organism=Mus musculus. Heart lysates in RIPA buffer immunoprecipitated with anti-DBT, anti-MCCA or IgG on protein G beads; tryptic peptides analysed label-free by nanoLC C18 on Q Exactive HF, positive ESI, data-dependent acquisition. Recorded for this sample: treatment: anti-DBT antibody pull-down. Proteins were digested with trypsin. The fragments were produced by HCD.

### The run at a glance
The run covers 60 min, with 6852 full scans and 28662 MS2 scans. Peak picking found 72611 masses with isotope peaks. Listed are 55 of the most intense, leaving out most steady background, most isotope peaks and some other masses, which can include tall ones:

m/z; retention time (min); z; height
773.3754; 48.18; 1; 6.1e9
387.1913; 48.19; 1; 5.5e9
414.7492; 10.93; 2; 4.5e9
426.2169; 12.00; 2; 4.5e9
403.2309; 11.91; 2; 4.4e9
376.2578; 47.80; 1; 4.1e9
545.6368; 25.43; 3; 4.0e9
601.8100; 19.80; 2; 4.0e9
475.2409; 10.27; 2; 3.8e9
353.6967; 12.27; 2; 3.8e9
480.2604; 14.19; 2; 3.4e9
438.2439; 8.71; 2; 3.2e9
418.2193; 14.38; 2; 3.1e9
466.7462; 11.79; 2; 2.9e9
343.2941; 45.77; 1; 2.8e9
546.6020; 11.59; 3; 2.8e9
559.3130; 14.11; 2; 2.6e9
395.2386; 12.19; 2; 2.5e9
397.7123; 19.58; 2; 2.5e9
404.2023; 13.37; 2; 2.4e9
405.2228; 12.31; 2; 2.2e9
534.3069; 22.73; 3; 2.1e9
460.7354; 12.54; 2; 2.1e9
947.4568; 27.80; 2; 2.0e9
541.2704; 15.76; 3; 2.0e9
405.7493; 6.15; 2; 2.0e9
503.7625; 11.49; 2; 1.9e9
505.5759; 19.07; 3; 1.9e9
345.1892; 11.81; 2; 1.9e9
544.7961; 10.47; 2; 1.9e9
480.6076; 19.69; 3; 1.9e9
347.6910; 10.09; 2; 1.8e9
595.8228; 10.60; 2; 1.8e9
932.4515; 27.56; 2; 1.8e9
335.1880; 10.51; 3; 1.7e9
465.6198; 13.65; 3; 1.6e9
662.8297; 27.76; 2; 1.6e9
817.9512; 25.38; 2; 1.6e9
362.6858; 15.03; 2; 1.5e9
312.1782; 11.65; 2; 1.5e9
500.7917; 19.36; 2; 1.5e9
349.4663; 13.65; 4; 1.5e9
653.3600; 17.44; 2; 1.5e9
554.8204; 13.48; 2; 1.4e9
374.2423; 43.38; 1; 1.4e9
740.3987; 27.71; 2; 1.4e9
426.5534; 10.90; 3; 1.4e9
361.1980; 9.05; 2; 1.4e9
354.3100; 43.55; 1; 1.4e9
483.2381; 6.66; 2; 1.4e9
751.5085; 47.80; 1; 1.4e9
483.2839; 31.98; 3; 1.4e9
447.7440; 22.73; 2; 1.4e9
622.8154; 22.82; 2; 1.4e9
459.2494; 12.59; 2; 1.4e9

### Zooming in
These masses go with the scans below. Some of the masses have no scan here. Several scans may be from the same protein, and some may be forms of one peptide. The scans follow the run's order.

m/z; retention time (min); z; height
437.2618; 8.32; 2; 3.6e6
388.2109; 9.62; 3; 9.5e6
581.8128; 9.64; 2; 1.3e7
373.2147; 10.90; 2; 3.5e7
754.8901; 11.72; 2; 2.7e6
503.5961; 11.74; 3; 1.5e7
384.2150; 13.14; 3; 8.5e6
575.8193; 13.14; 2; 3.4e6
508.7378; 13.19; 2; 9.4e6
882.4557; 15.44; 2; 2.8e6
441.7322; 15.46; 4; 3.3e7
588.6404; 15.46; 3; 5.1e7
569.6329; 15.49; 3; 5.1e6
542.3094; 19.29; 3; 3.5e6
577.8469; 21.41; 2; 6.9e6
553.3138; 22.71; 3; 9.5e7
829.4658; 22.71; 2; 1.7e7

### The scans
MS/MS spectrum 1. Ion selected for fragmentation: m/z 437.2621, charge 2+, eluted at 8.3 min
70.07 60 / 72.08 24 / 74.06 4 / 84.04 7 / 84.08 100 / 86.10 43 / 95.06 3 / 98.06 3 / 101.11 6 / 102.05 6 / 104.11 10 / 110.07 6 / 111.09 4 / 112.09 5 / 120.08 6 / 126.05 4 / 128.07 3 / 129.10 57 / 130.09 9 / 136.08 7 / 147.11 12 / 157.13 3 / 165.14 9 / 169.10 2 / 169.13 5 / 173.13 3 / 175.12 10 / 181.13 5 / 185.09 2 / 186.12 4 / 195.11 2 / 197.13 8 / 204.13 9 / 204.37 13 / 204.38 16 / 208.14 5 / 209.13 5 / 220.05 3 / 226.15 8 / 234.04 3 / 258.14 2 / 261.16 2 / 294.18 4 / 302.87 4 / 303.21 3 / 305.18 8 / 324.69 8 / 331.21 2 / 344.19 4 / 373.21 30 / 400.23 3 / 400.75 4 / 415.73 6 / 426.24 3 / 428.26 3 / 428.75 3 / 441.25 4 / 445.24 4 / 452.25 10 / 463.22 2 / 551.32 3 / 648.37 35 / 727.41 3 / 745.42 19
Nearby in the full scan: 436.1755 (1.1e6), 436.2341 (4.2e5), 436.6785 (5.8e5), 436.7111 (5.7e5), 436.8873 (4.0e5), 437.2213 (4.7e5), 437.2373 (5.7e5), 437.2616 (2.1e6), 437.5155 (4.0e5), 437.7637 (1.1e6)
Annotated peaks:
  147.11 y1
  204.13 y2
  305.18 y3
  452.25 y4
  551.32 y5
  648.37 y6
  324.69 y6++
  745.42 y7
  373.21 y7++
  226.15 b2
  727.41 b7
  129.10 y1-H2O
  130.09 y1-NH3
  186.12 y2-H2O
  208.14 b2-H2O
  209.13 b2-NH3
  101.11 a1
  428.26 parent-H2O++
  428.75 parent-NH3++
  169.13 internal-PV-CO
  195.11 internal-PP
  197.13 internal-PV
  294.18 internal-PPV
  344.19 internal-PVF
  441.25 internal-PPVF
  445.24 internal-PVFT
  70.07 immonium P
  72.08 immonium V
  74.06 immonium T
  84.08 immonium K-NH3
  120.08 immonium F
Sequence: KPPVFTGK
Est. probability: 99%
Next best: none
From: Lipoamide acyltransferase component of branched-chain alpha-keto acid dehydrogenase complex, mitochondrial (Dbt, P53395)

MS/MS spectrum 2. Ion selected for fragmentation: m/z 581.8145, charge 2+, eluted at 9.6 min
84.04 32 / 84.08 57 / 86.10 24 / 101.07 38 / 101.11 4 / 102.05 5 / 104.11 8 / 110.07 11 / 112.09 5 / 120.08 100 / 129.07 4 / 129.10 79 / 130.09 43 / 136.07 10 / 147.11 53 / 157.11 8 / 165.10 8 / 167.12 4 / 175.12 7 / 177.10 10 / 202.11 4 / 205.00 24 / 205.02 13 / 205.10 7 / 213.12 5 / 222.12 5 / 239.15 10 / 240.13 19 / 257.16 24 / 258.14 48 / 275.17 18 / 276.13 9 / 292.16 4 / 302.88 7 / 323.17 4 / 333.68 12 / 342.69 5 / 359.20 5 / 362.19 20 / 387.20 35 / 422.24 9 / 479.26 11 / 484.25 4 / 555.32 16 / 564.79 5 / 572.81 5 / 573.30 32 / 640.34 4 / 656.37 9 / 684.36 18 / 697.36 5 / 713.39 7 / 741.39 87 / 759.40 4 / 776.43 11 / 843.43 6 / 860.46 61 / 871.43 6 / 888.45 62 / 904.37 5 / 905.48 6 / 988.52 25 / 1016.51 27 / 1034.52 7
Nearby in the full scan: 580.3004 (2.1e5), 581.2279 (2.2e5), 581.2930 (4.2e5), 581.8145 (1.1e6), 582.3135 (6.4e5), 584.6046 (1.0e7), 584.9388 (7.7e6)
Annotated peaks:
  147.11 y1
  275.17 y2
  422.24 y3
  479.26 y4
  776.43 y7
  387.20 b3
  484.25 b4
  292.16 b5++
  684.36 b6
  342.69 b6++
  741.39 b7
  888.45 b8
  1016.51 b9
  129.10 y1-H2O
  130.09 y1-NH3
  257.16 y2-H2O
  258.14 y2-NH3
  759.40 y7-NH3
  333.68 b6-H2O++
  362.19 b7-H2O++
  871.43 b8-NH3
  359.20 a3
  656.37 a6
  713.39 a7
  860.46 a8
  988.52 a9
  572.81 parent-H2O++
  573.30 parent-NH3++
  177.10 internal-GF-CO
  205.10 internal-GF
  276.13 internal-FQ
  84.04 immonium E-H2O
  84.08 immonium K-NH3
  101.07 immonium Q
  101.11 immonium K
  102.05 immonium E
  112.09 immonium R-NH3
  120.08 immonium F
Sequence: RTEPVTGFQK
Est. probability: 99%
Next best: none
From: Lipoamide acyltransferase component of branched-chain alpha-keto acid dehydrogenase complex, mitochondrial (Dbt, P53395)

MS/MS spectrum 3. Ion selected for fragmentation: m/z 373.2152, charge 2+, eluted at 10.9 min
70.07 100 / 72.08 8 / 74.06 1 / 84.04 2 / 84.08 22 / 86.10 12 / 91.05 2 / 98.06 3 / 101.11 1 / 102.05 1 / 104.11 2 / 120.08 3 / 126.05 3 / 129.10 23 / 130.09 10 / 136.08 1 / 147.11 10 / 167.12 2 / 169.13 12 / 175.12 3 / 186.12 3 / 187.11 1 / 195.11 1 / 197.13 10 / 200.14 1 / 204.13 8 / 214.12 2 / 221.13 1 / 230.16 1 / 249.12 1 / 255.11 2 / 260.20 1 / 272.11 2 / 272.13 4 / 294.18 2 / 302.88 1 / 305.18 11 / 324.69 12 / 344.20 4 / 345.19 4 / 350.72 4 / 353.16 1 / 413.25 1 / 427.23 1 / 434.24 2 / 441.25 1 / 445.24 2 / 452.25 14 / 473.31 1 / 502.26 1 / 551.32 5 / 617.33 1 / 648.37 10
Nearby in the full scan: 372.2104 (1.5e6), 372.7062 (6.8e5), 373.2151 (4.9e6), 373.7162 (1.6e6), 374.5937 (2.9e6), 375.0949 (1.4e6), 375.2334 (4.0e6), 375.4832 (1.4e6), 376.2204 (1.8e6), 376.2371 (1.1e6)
Relative to scan 1, this peptide measures about 128.09 Da lighter. The peaks in common include that scan's y1, y2, y3, y4, y5, y6 and y6++.
Annotated peaks:
  147.11 y1
  204.13 y2
  305.18 y3
  452.25 y4
  551.32 y5
  648.37 y6
  324.69 y6++
  195.11 b2
  294.18 b3
  441.25 b4
  129.10 y1-H2O
  130.09 y1-NH3
  186.12 y2-H2O
  187.11 y2-NH3
  434.24 y4-H2O
  167.12 a2
  413.25 a4
  169.13 internal-PV-CO
  197.13 internal-PV
  221.13 internal-FT-CO
  249.12 internal-FT
  344.20 internal-PVF
  445.24 internal-PVFT
  502.26 internal-PVFTG
  70.07 immonium P
  72.08 immonium V
  74.06 immonium T
  84.08 immonium K-NH3
  101.11 immonium K
  120.08 immonium F
Sequence: PPVFTGK
Est. probability: 99%
Next best: none
From: Lipoamide acyltransferase component of branched-chain alpha-keto acid dehydrogenase complex, mitochondrial (Dbt, P53395)

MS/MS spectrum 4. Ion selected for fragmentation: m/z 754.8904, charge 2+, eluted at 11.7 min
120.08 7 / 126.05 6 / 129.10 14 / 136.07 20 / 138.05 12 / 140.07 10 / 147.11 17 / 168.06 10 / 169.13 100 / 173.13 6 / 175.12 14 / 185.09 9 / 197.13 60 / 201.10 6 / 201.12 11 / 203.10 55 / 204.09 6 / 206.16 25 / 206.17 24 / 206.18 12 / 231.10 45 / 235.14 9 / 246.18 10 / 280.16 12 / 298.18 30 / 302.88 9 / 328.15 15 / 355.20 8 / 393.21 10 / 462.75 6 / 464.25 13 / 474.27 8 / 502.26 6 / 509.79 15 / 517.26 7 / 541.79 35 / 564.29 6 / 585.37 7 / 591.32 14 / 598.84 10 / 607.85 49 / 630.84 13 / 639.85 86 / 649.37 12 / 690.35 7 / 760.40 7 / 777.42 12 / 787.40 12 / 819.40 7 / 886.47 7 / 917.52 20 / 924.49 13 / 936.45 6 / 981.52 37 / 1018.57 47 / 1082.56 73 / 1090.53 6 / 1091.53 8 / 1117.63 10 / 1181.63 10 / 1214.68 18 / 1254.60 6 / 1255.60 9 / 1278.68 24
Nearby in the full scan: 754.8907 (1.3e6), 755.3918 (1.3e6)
Annotated peaks:
  147.11 y1
  246.18 y2
  393.21 y3
  464.25 y4
  649.37 y5
  777.42 y6
  924.49 y7
  462.75 y7++
  981.52 y8
  1082.56 y9
  541.79 y9++
  1181.63 y10
  591.32 y10++
  1278.68 y11
  639.85 y11++
  231.10 b2
  328.15 b3
  129.10 y1-H2O
  585.37 y5-CH4SO
  760.40 y6-NH3
  917.52 y8-CH4SO
  1018.57 y9-CH4SO
  509.79 y9-CH4SO++
  1117.63 y10-CH4SO
  1214.68 y11-CH4SO
  607.85 y11-CH4SO++
  630.84 y11-H2O++
  203.10 a2
  169.13 internal-PV-CO
  173.13 internal-VT-CO
  197.13 internal-PV
  201.12 internal-VT
  280.16 internal-PVT-H2O
  298.18 internal-PVT
  355.20 internal-PVTG
  502.26 internal-PVTGF
  120.08 immonium F
Sequence: TEPVTGFQK[Carbamidomethyl]AM[Oxidation]VK
Est. probability: 90%
Next best: none
From: Lipoamide acyltransferase component of branched-chain alpha-keto acid dehydrogenase complex, mitochondrial (Dbt, P53395)

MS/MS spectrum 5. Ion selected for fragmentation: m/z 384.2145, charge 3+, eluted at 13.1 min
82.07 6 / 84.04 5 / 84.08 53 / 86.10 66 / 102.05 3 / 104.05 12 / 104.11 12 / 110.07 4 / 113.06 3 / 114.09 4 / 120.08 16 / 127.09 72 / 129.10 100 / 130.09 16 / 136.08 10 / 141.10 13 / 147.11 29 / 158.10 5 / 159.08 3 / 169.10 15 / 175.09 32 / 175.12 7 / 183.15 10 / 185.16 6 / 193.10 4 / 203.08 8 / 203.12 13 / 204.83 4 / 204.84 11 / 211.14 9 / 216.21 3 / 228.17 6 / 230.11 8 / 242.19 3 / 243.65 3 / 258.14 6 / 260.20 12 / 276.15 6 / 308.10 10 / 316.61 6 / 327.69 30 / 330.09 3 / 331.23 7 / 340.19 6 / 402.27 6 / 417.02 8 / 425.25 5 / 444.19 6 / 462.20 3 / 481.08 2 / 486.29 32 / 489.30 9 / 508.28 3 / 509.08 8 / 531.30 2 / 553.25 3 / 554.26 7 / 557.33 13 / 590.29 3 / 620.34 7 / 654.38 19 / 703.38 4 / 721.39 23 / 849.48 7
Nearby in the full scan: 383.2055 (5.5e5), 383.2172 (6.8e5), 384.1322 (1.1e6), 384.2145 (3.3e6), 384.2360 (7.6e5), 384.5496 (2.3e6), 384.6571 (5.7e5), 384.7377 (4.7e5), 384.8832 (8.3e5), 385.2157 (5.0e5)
Annotated peaks:
  147.11 y1
  260.20 y2
  331.23 y3
  402.27 y4
  489.30 y5
  620.34 y6
  721.39 y7
  849.48 y8
  425.25 y8++
  203.08 b2
  531.30 b5
  129.10 y1-H2O
  130.09 y1-NH3
  242.19 y2-H2O
  703.38 y7-H2O
  175.09 a2
  230.11 internal-SAA
  84.08 immonium K-NH3
  86.10 immonium L/I
  104.05 immonium M
Sequence: AMVKTMSAALK
Est. probability: 99%
Next best: none
From: Lipoamide acyltransferase component of branched-chain alpha-keto acid dehydrogenase complex, mitochondrial (Dbt, P53395)

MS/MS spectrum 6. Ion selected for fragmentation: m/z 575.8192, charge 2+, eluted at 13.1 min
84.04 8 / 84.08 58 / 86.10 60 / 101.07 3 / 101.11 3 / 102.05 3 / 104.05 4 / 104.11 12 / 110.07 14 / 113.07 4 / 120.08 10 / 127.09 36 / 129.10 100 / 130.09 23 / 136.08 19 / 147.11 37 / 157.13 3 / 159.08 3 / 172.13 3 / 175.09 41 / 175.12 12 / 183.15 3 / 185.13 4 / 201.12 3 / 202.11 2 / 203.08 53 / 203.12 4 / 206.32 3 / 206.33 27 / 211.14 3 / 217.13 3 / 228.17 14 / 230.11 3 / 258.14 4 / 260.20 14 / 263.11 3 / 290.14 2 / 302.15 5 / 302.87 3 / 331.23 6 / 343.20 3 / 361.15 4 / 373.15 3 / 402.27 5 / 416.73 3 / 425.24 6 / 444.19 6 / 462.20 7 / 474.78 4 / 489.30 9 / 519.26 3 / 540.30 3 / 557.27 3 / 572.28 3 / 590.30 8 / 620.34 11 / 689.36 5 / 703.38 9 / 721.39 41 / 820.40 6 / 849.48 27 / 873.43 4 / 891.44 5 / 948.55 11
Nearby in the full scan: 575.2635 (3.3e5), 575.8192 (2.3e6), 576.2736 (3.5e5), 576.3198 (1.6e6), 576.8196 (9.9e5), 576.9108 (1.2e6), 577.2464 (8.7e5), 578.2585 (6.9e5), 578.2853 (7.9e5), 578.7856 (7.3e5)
Same neutral mass as scan 5, in a different charge state and at about the same time. Shared peaks include scan 5's y2, y3, y4, y5, y6, y7, y8 and y8++.
Annotated peaks:
  147.11 y1
  260.20 y2
  331.23 y3
  402.27 y4
  489.30 y5
  620.34 y6
  721.39 y7
  849.48 y8
  425.24 y8++
  948.55 y9
  474.78 y9++
  540.30 y10++
  203.08 b2
  302.15 b3
  820.40 b8
  891.44 b9
  129.10 y1-H2O
  130.09 y1-NH3
  703.38 y7-H2O
  416.73 y8-NH3++
  873.43 b9-H2O
  175.09 a2
  157.13 internal-AL-CO
  159.08 internal-SA
  185.13 internal-AL
  228.17 internal-VK
  230.11 internal-SAA
  343.20 internal-SAAL
  361.15 internal-MSAA
  84.08 immonium K-NH3
  86.10 immonium L/I
  101.11 immonium K
  104.05 immonium M
Sequence: AMVKTMSAALK
Est. probability: 99%
Next best: none
From: Lipoamide acyltransferase component of branched-chain alpha-keto acid dehydrogenase complex, mitochondrial (Dbt, P53395)

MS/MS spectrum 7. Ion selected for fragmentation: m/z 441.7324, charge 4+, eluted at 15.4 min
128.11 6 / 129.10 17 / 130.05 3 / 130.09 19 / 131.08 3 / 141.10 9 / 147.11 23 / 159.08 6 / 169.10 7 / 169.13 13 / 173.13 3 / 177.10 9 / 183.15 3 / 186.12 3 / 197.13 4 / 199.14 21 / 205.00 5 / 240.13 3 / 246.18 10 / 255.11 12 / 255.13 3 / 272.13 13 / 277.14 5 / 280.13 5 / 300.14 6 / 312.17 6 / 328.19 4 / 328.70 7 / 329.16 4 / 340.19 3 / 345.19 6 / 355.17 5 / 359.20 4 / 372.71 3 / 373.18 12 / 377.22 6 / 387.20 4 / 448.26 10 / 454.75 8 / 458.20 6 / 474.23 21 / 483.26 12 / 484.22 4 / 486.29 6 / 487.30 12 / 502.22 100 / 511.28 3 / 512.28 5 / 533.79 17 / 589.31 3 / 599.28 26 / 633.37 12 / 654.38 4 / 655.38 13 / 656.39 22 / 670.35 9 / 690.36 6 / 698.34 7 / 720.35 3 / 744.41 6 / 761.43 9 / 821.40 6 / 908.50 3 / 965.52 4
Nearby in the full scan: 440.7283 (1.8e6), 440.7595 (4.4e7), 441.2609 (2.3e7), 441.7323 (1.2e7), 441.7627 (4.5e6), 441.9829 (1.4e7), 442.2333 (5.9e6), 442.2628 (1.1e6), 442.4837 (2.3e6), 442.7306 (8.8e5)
Annotated peaks:
  147.11 y1
  246.18 y2
  377.22 y3
  448.26 y4
  633.37 y5
  761.43 y6
  908.50 y7
  454.75 y7++
  965.52 y8
  483.26 y8++
  533.79 y9++
  272.13 b2
  373.18 b3
  502.22 b4
  599.28 b5
  300.14 b5++
  698.34 b6
  129.10 y1-H2O
  130.09 y1-NH3
  744.41 y6-NH3
  372.71 y6-NH3++
  255.11 b2-NH3
  355.17 b3-H2O
  484.22 b4-H2O
  345.19 a3
  474.23 a4
  670.35 a6
  131.08 internal-TG-CO
  159.08 internal-TG
  169.13 internal-PV-CO
  197.13 internal-PV
  387.20 internal-RTE
Sequence: DRTEPVTGFQK[Carbamidomethyl]AMVK
Est. probability: 90%
Next best: none
From: Lipoamide acyltransferase component of branched-chain alpha-keto acid dehydrogenase complex, mitochondrial (Dbt, P53395)

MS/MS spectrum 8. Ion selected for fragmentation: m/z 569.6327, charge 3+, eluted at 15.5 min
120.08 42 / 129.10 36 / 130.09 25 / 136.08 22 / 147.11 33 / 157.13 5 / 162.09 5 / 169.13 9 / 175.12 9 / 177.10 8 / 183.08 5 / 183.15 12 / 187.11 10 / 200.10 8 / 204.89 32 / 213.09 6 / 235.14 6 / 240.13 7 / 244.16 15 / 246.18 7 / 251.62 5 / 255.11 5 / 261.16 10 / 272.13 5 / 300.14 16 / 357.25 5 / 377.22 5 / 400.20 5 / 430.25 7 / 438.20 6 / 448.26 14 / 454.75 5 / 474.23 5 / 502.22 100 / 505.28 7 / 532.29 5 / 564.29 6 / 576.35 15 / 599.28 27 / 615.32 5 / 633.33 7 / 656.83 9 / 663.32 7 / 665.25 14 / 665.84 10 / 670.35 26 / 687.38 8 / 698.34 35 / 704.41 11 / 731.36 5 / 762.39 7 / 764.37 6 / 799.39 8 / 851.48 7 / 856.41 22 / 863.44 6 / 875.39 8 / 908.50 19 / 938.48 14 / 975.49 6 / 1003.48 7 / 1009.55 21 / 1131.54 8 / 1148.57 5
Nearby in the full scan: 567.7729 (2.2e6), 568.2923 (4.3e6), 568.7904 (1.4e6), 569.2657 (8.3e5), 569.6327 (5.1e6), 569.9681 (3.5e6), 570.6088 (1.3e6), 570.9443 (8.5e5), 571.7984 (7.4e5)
Relative to scan 7, the neutral mass is about 57.02 Da lighter. Recurring here: scan 7's b4, b5, b5++, b6, y1, y2, y3 and y4. Moved by the same mass, divided by the ion's charge: that scan's y5 to 576.35, y6 to 704.41, y7 to 851.48, y8 to 908.50, y8++ to 454.75.
Annotated peaks:
  147.11 y1
  246.18 y2
  377.22 y3
  448.26 y4
  576.35 y5
  704.41 y6
  851.48 y7
  908.50 y8
  454.75 y8++
  1009.55 y9
  505.28 y9++
  272.13 b2
  502.22 b4
  251.62 b4++
  599.28 b5
  300.14 b5++
  698.34 b6
  799.39 b7
  400.20 b7++
  856.41 b8
  1003.48 b9
  1131.54 b10
  665.84 b12++
  731.36 b13++
  129.10 y1-H2O
  130.09 y1-NH3
  430.25 y4-H2O
  687.38 y6-NH3
  255.11 b2-NH3
  656.83 b12-H2O++
  474.23 a4
  670.35 a6
  975.49 a9
  120.08 immonium F
Sequence: DRTEPVTGFQKAMVK
Est. probability: 99%
Next best: none
From: Lipoamide acyltransferase component of branched-chain alpha-keto acid dehydrogenase complex, mitochondrial (Dbt, P53395)

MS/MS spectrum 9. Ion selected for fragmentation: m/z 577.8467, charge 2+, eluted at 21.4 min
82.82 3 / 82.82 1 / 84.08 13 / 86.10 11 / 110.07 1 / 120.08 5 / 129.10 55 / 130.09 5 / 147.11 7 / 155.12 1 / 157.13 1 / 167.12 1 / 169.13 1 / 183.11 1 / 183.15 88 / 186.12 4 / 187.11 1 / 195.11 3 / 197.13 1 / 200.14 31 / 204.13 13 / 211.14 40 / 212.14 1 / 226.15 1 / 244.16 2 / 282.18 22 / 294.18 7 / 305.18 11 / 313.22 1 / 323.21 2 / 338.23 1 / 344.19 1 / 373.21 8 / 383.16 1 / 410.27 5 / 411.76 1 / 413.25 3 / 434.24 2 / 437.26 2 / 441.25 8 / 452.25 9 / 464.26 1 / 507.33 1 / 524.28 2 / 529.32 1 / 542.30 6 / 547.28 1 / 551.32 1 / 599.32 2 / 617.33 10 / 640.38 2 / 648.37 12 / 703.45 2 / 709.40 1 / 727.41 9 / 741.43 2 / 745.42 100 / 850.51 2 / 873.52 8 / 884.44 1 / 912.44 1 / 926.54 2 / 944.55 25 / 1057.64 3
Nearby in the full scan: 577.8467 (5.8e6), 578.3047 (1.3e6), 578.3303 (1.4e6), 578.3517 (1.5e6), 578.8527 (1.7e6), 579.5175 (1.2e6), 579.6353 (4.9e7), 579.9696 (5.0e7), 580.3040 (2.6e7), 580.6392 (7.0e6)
Relative to scan 1, this peptide measures about 281.17 Da heavier. The peaks in common include scan 1's y1, y2, y3, y4, y5, y6, y7 and y7++. Shifted by that mass: that scan's b2 to 507.33 (b5 here).
Annotated peaks:
  147.11 y1
  204.13 y2
  305.18 y3
  452.25 y4
  551.32 y5
  648.37 y6
  745.42 y7
  373.21 y7++
  873.52 y8
  437.26 y8++
  944.55 y9
  1057.64 y10
  529.32 y10++
  211.14 b2
  282.18 b3
  410.27 b4
  507.33 b5
  703.45 b7
  850.51 b8
  129.10 y1-H2O
  130.09 y1-NH3
  186.12 y2-H2O
  187.11 y2-NH3
  434.24 y4-H2O
  727.41 y7-H2O
  926.54 y9-H2O
  294.18 b6-NH3++
  183.15 a2
  167.12 internal-PP-CO
  169.13 internal-PV-CO
  195.11 internal-PP
  197.13 internal-PV
  200.14 internal-AK
  226.15 internal-KP
  313.22 internal-IAK
  323.21 internal-KPP
  344.19 internal-PVF
  441.25 internal-PPVF
  542.30 internal-PPVFT
  599.32 internal-PPVFTG
  84.08 immonium K-NH3
  86.10 immonium L/I
  120.08 immonium F
Sequence: PIAKPPVFTGK
Est. probability: 99%
Next best: none
From: Lipoamide acyltransferase component of branched-chain alpha-keto acid dehydrogenase complex, mitochondrial (Dbt, P53395)

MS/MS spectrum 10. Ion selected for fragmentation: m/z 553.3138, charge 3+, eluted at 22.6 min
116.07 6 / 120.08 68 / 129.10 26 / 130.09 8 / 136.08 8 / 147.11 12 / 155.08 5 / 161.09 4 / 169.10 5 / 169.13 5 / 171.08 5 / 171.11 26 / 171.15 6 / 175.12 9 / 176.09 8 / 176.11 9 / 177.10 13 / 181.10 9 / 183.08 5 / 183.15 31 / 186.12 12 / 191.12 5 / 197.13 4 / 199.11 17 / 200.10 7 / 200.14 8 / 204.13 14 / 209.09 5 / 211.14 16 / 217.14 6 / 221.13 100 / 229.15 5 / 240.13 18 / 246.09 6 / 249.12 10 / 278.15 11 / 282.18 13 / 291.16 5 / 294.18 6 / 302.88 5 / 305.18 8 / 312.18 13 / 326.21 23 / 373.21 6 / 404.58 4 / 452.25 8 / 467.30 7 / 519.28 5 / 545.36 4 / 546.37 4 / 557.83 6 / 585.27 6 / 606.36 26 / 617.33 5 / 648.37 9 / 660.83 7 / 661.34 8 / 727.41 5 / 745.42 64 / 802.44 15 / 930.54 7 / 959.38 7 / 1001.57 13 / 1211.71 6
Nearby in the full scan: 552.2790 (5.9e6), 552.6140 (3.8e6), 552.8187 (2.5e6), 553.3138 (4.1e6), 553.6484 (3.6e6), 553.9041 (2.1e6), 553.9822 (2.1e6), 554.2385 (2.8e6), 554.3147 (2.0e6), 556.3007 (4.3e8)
Relative to scan 9, the neutral mass is about 503.24 Da heavier. The peaks in common include that scan's y1, y2, y3, y4, y6, y7 and y7++.
Annotated peaks:
  147.11 y1
  204.13 y2
  305.18 y3
  452.25 y4
  648.37 y6
  745.42 y7
  373.21 y7++
  930.54 y8
  1001.57 y9
  557.83 y10++
  1211.71 y11
  606.36 y11++
  249.12 b2
  129.10 y1-H2O
  130.09 y1-NH3
  186.12 y2-H2O
  727.41 y7-H2O
  221.13 a2
  169.13 internal-PV-CO
  171.11 internal-PT-CO
  181.10 internal-PT-H2O
  183.15 internal-PI-CO
  197.13 internal-PV
  199.11 internal-PT
  211.14 internal-PI
  282.18 internal-PIA
  294.18 internal-PPV
  467.30 internal-PIAK[Carbamidomethyl]
  120.08 immonium F
Sequence: TFPTPIAK[Carbamidomethyl]PPVFTGK
Est. probability: 90%
Next best: none
From: Lipoamide acyltransferase component of branched-chain alpha-keto acid dehydrogenase complex, mitochondrial (Dbt, P53395)

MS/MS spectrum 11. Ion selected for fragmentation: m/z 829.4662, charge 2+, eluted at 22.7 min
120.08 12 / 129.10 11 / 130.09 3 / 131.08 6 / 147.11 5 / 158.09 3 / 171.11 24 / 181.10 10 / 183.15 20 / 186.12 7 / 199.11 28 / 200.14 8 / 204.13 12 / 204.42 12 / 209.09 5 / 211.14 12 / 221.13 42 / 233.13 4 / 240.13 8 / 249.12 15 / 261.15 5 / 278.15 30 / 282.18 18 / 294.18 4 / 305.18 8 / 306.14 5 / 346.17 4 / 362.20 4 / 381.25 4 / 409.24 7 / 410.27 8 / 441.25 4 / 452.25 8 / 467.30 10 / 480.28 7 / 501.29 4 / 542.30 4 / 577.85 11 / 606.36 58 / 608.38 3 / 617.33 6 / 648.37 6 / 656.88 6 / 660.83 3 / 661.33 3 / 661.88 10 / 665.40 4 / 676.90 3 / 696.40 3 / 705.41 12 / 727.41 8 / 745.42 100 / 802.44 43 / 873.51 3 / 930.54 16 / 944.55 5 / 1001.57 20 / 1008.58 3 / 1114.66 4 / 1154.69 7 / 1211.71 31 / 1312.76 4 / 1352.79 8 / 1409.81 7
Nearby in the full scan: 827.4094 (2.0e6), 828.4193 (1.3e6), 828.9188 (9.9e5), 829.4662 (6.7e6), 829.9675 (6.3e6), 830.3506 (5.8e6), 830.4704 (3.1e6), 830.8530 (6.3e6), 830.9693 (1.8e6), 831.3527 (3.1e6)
Same neutral mass as scan 10, in a different charge state and at about the same time. Shared peaks include scan 10's y3, y4, y6, y7, y8, y9, y11 and y11++.
Annotated peaks:
  147.11 y1
  204.13 y2
  305.18 y3
  452.25 y4
  648.37 y6
  745.42 y7
  930.54 y8
  1001.57 y9
  501.29 y9++
  1114.66 y10
  1211.71 y11
  606.36 y11++
  1312.76 y12
  656.88 y12++
  1409.81 y13
  705.41 y13++
  249.12 b2
  346.17 b3
  129.10 y1-H2O
  130.09 y1-NH3
  186.12 y2-H2O
  727.41 y7-H2O
  696.40 y13-H2O++
  221.13 a2
  171.11 internal-PT-CO
  181.10 internal-PT-H2O
  183.15 internal-PI-CO
  199.11 internal-PT
  211.14 internal-PI
  282.18 internal-PIA
  294.18 internal-PPV
  306.14 internal-FTG
  409.24 internal-PTPI
  441.25 internal-PPVF
  467.30 internal-PIAK[Carbamidomethyl]
  480.28 internal-PTPIA
  542.30 internal-PPVFT
  665.40 internal-PTPIAK[Carbamidomethyl]
  120.08 immonium F
Sequence: TFPTPIAK[Carbamidomethyl]PPVFTGK
Est. probability: 75%
Next best: none
From: Lipoamide acyltransferase component of branched-chain alpha-keto acid dehydrogenase complex, mitochondrial (Dbt, P53395), if the peptide is right

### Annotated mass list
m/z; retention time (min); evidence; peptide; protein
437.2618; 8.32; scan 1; KPPVFTGK; Dbt
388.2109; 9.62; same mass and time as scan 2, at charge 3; RTEPVTGFQK; Dbt
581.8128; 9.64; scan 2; RTEPVTGFQK; Dbt
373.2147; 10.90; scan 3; PPVFTGK; Dbt
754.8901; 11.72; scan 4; TEPVTGFQK[Carbamidomethyl]AM[Oxidation]VK; Dbt
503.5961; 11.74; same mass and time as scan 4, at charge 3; TEPVTGFQK[Carbamidomethyl]AM[Oxidation]VK; Dbt
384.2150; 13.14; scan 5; AMVKTMSAALK; Dbt
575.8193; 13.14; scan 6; AMVKTMSAALK; Dbt
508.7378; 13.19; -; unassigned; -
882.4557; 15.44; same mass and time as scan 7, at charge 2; DRTEPVTGFQK[Carbamidomethyl]AMVK; Dbt
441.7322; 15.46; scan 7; DRTEPVTGFQK[Carbamidomethyl]AMVK; Dbt
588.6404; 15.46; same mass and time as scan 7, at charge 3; DRTEPVTGFQK[Carbamidomethyl]AMVK; Dbt
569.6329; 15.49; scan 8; DRTEPVTGFQKAMVK; Dbt
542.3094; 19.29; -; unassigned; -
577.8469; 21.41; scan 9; PIAKPPVFTGK; Dbt
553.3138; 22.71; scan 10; TFPTPIAK[Carbamidomethyl]PPVFTGK; Dbt
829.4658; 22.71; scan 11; TFPTPIAK[Carbamidomethyl]PPVFTGK (uncertain); Dbt, if the peptide is right

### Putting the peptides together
- Scans 1, 2, 3, 4, 5, 6, 7, 8, 9 and 10: 8 peptides of Lipoamide acyltransferase component of branched-chain alpha-keto acid dehydrogenase complex, mitochondrial (Dbt, P53395). These scans cover residues 236-272 of its 482 residues. Scan 11 may belong here too.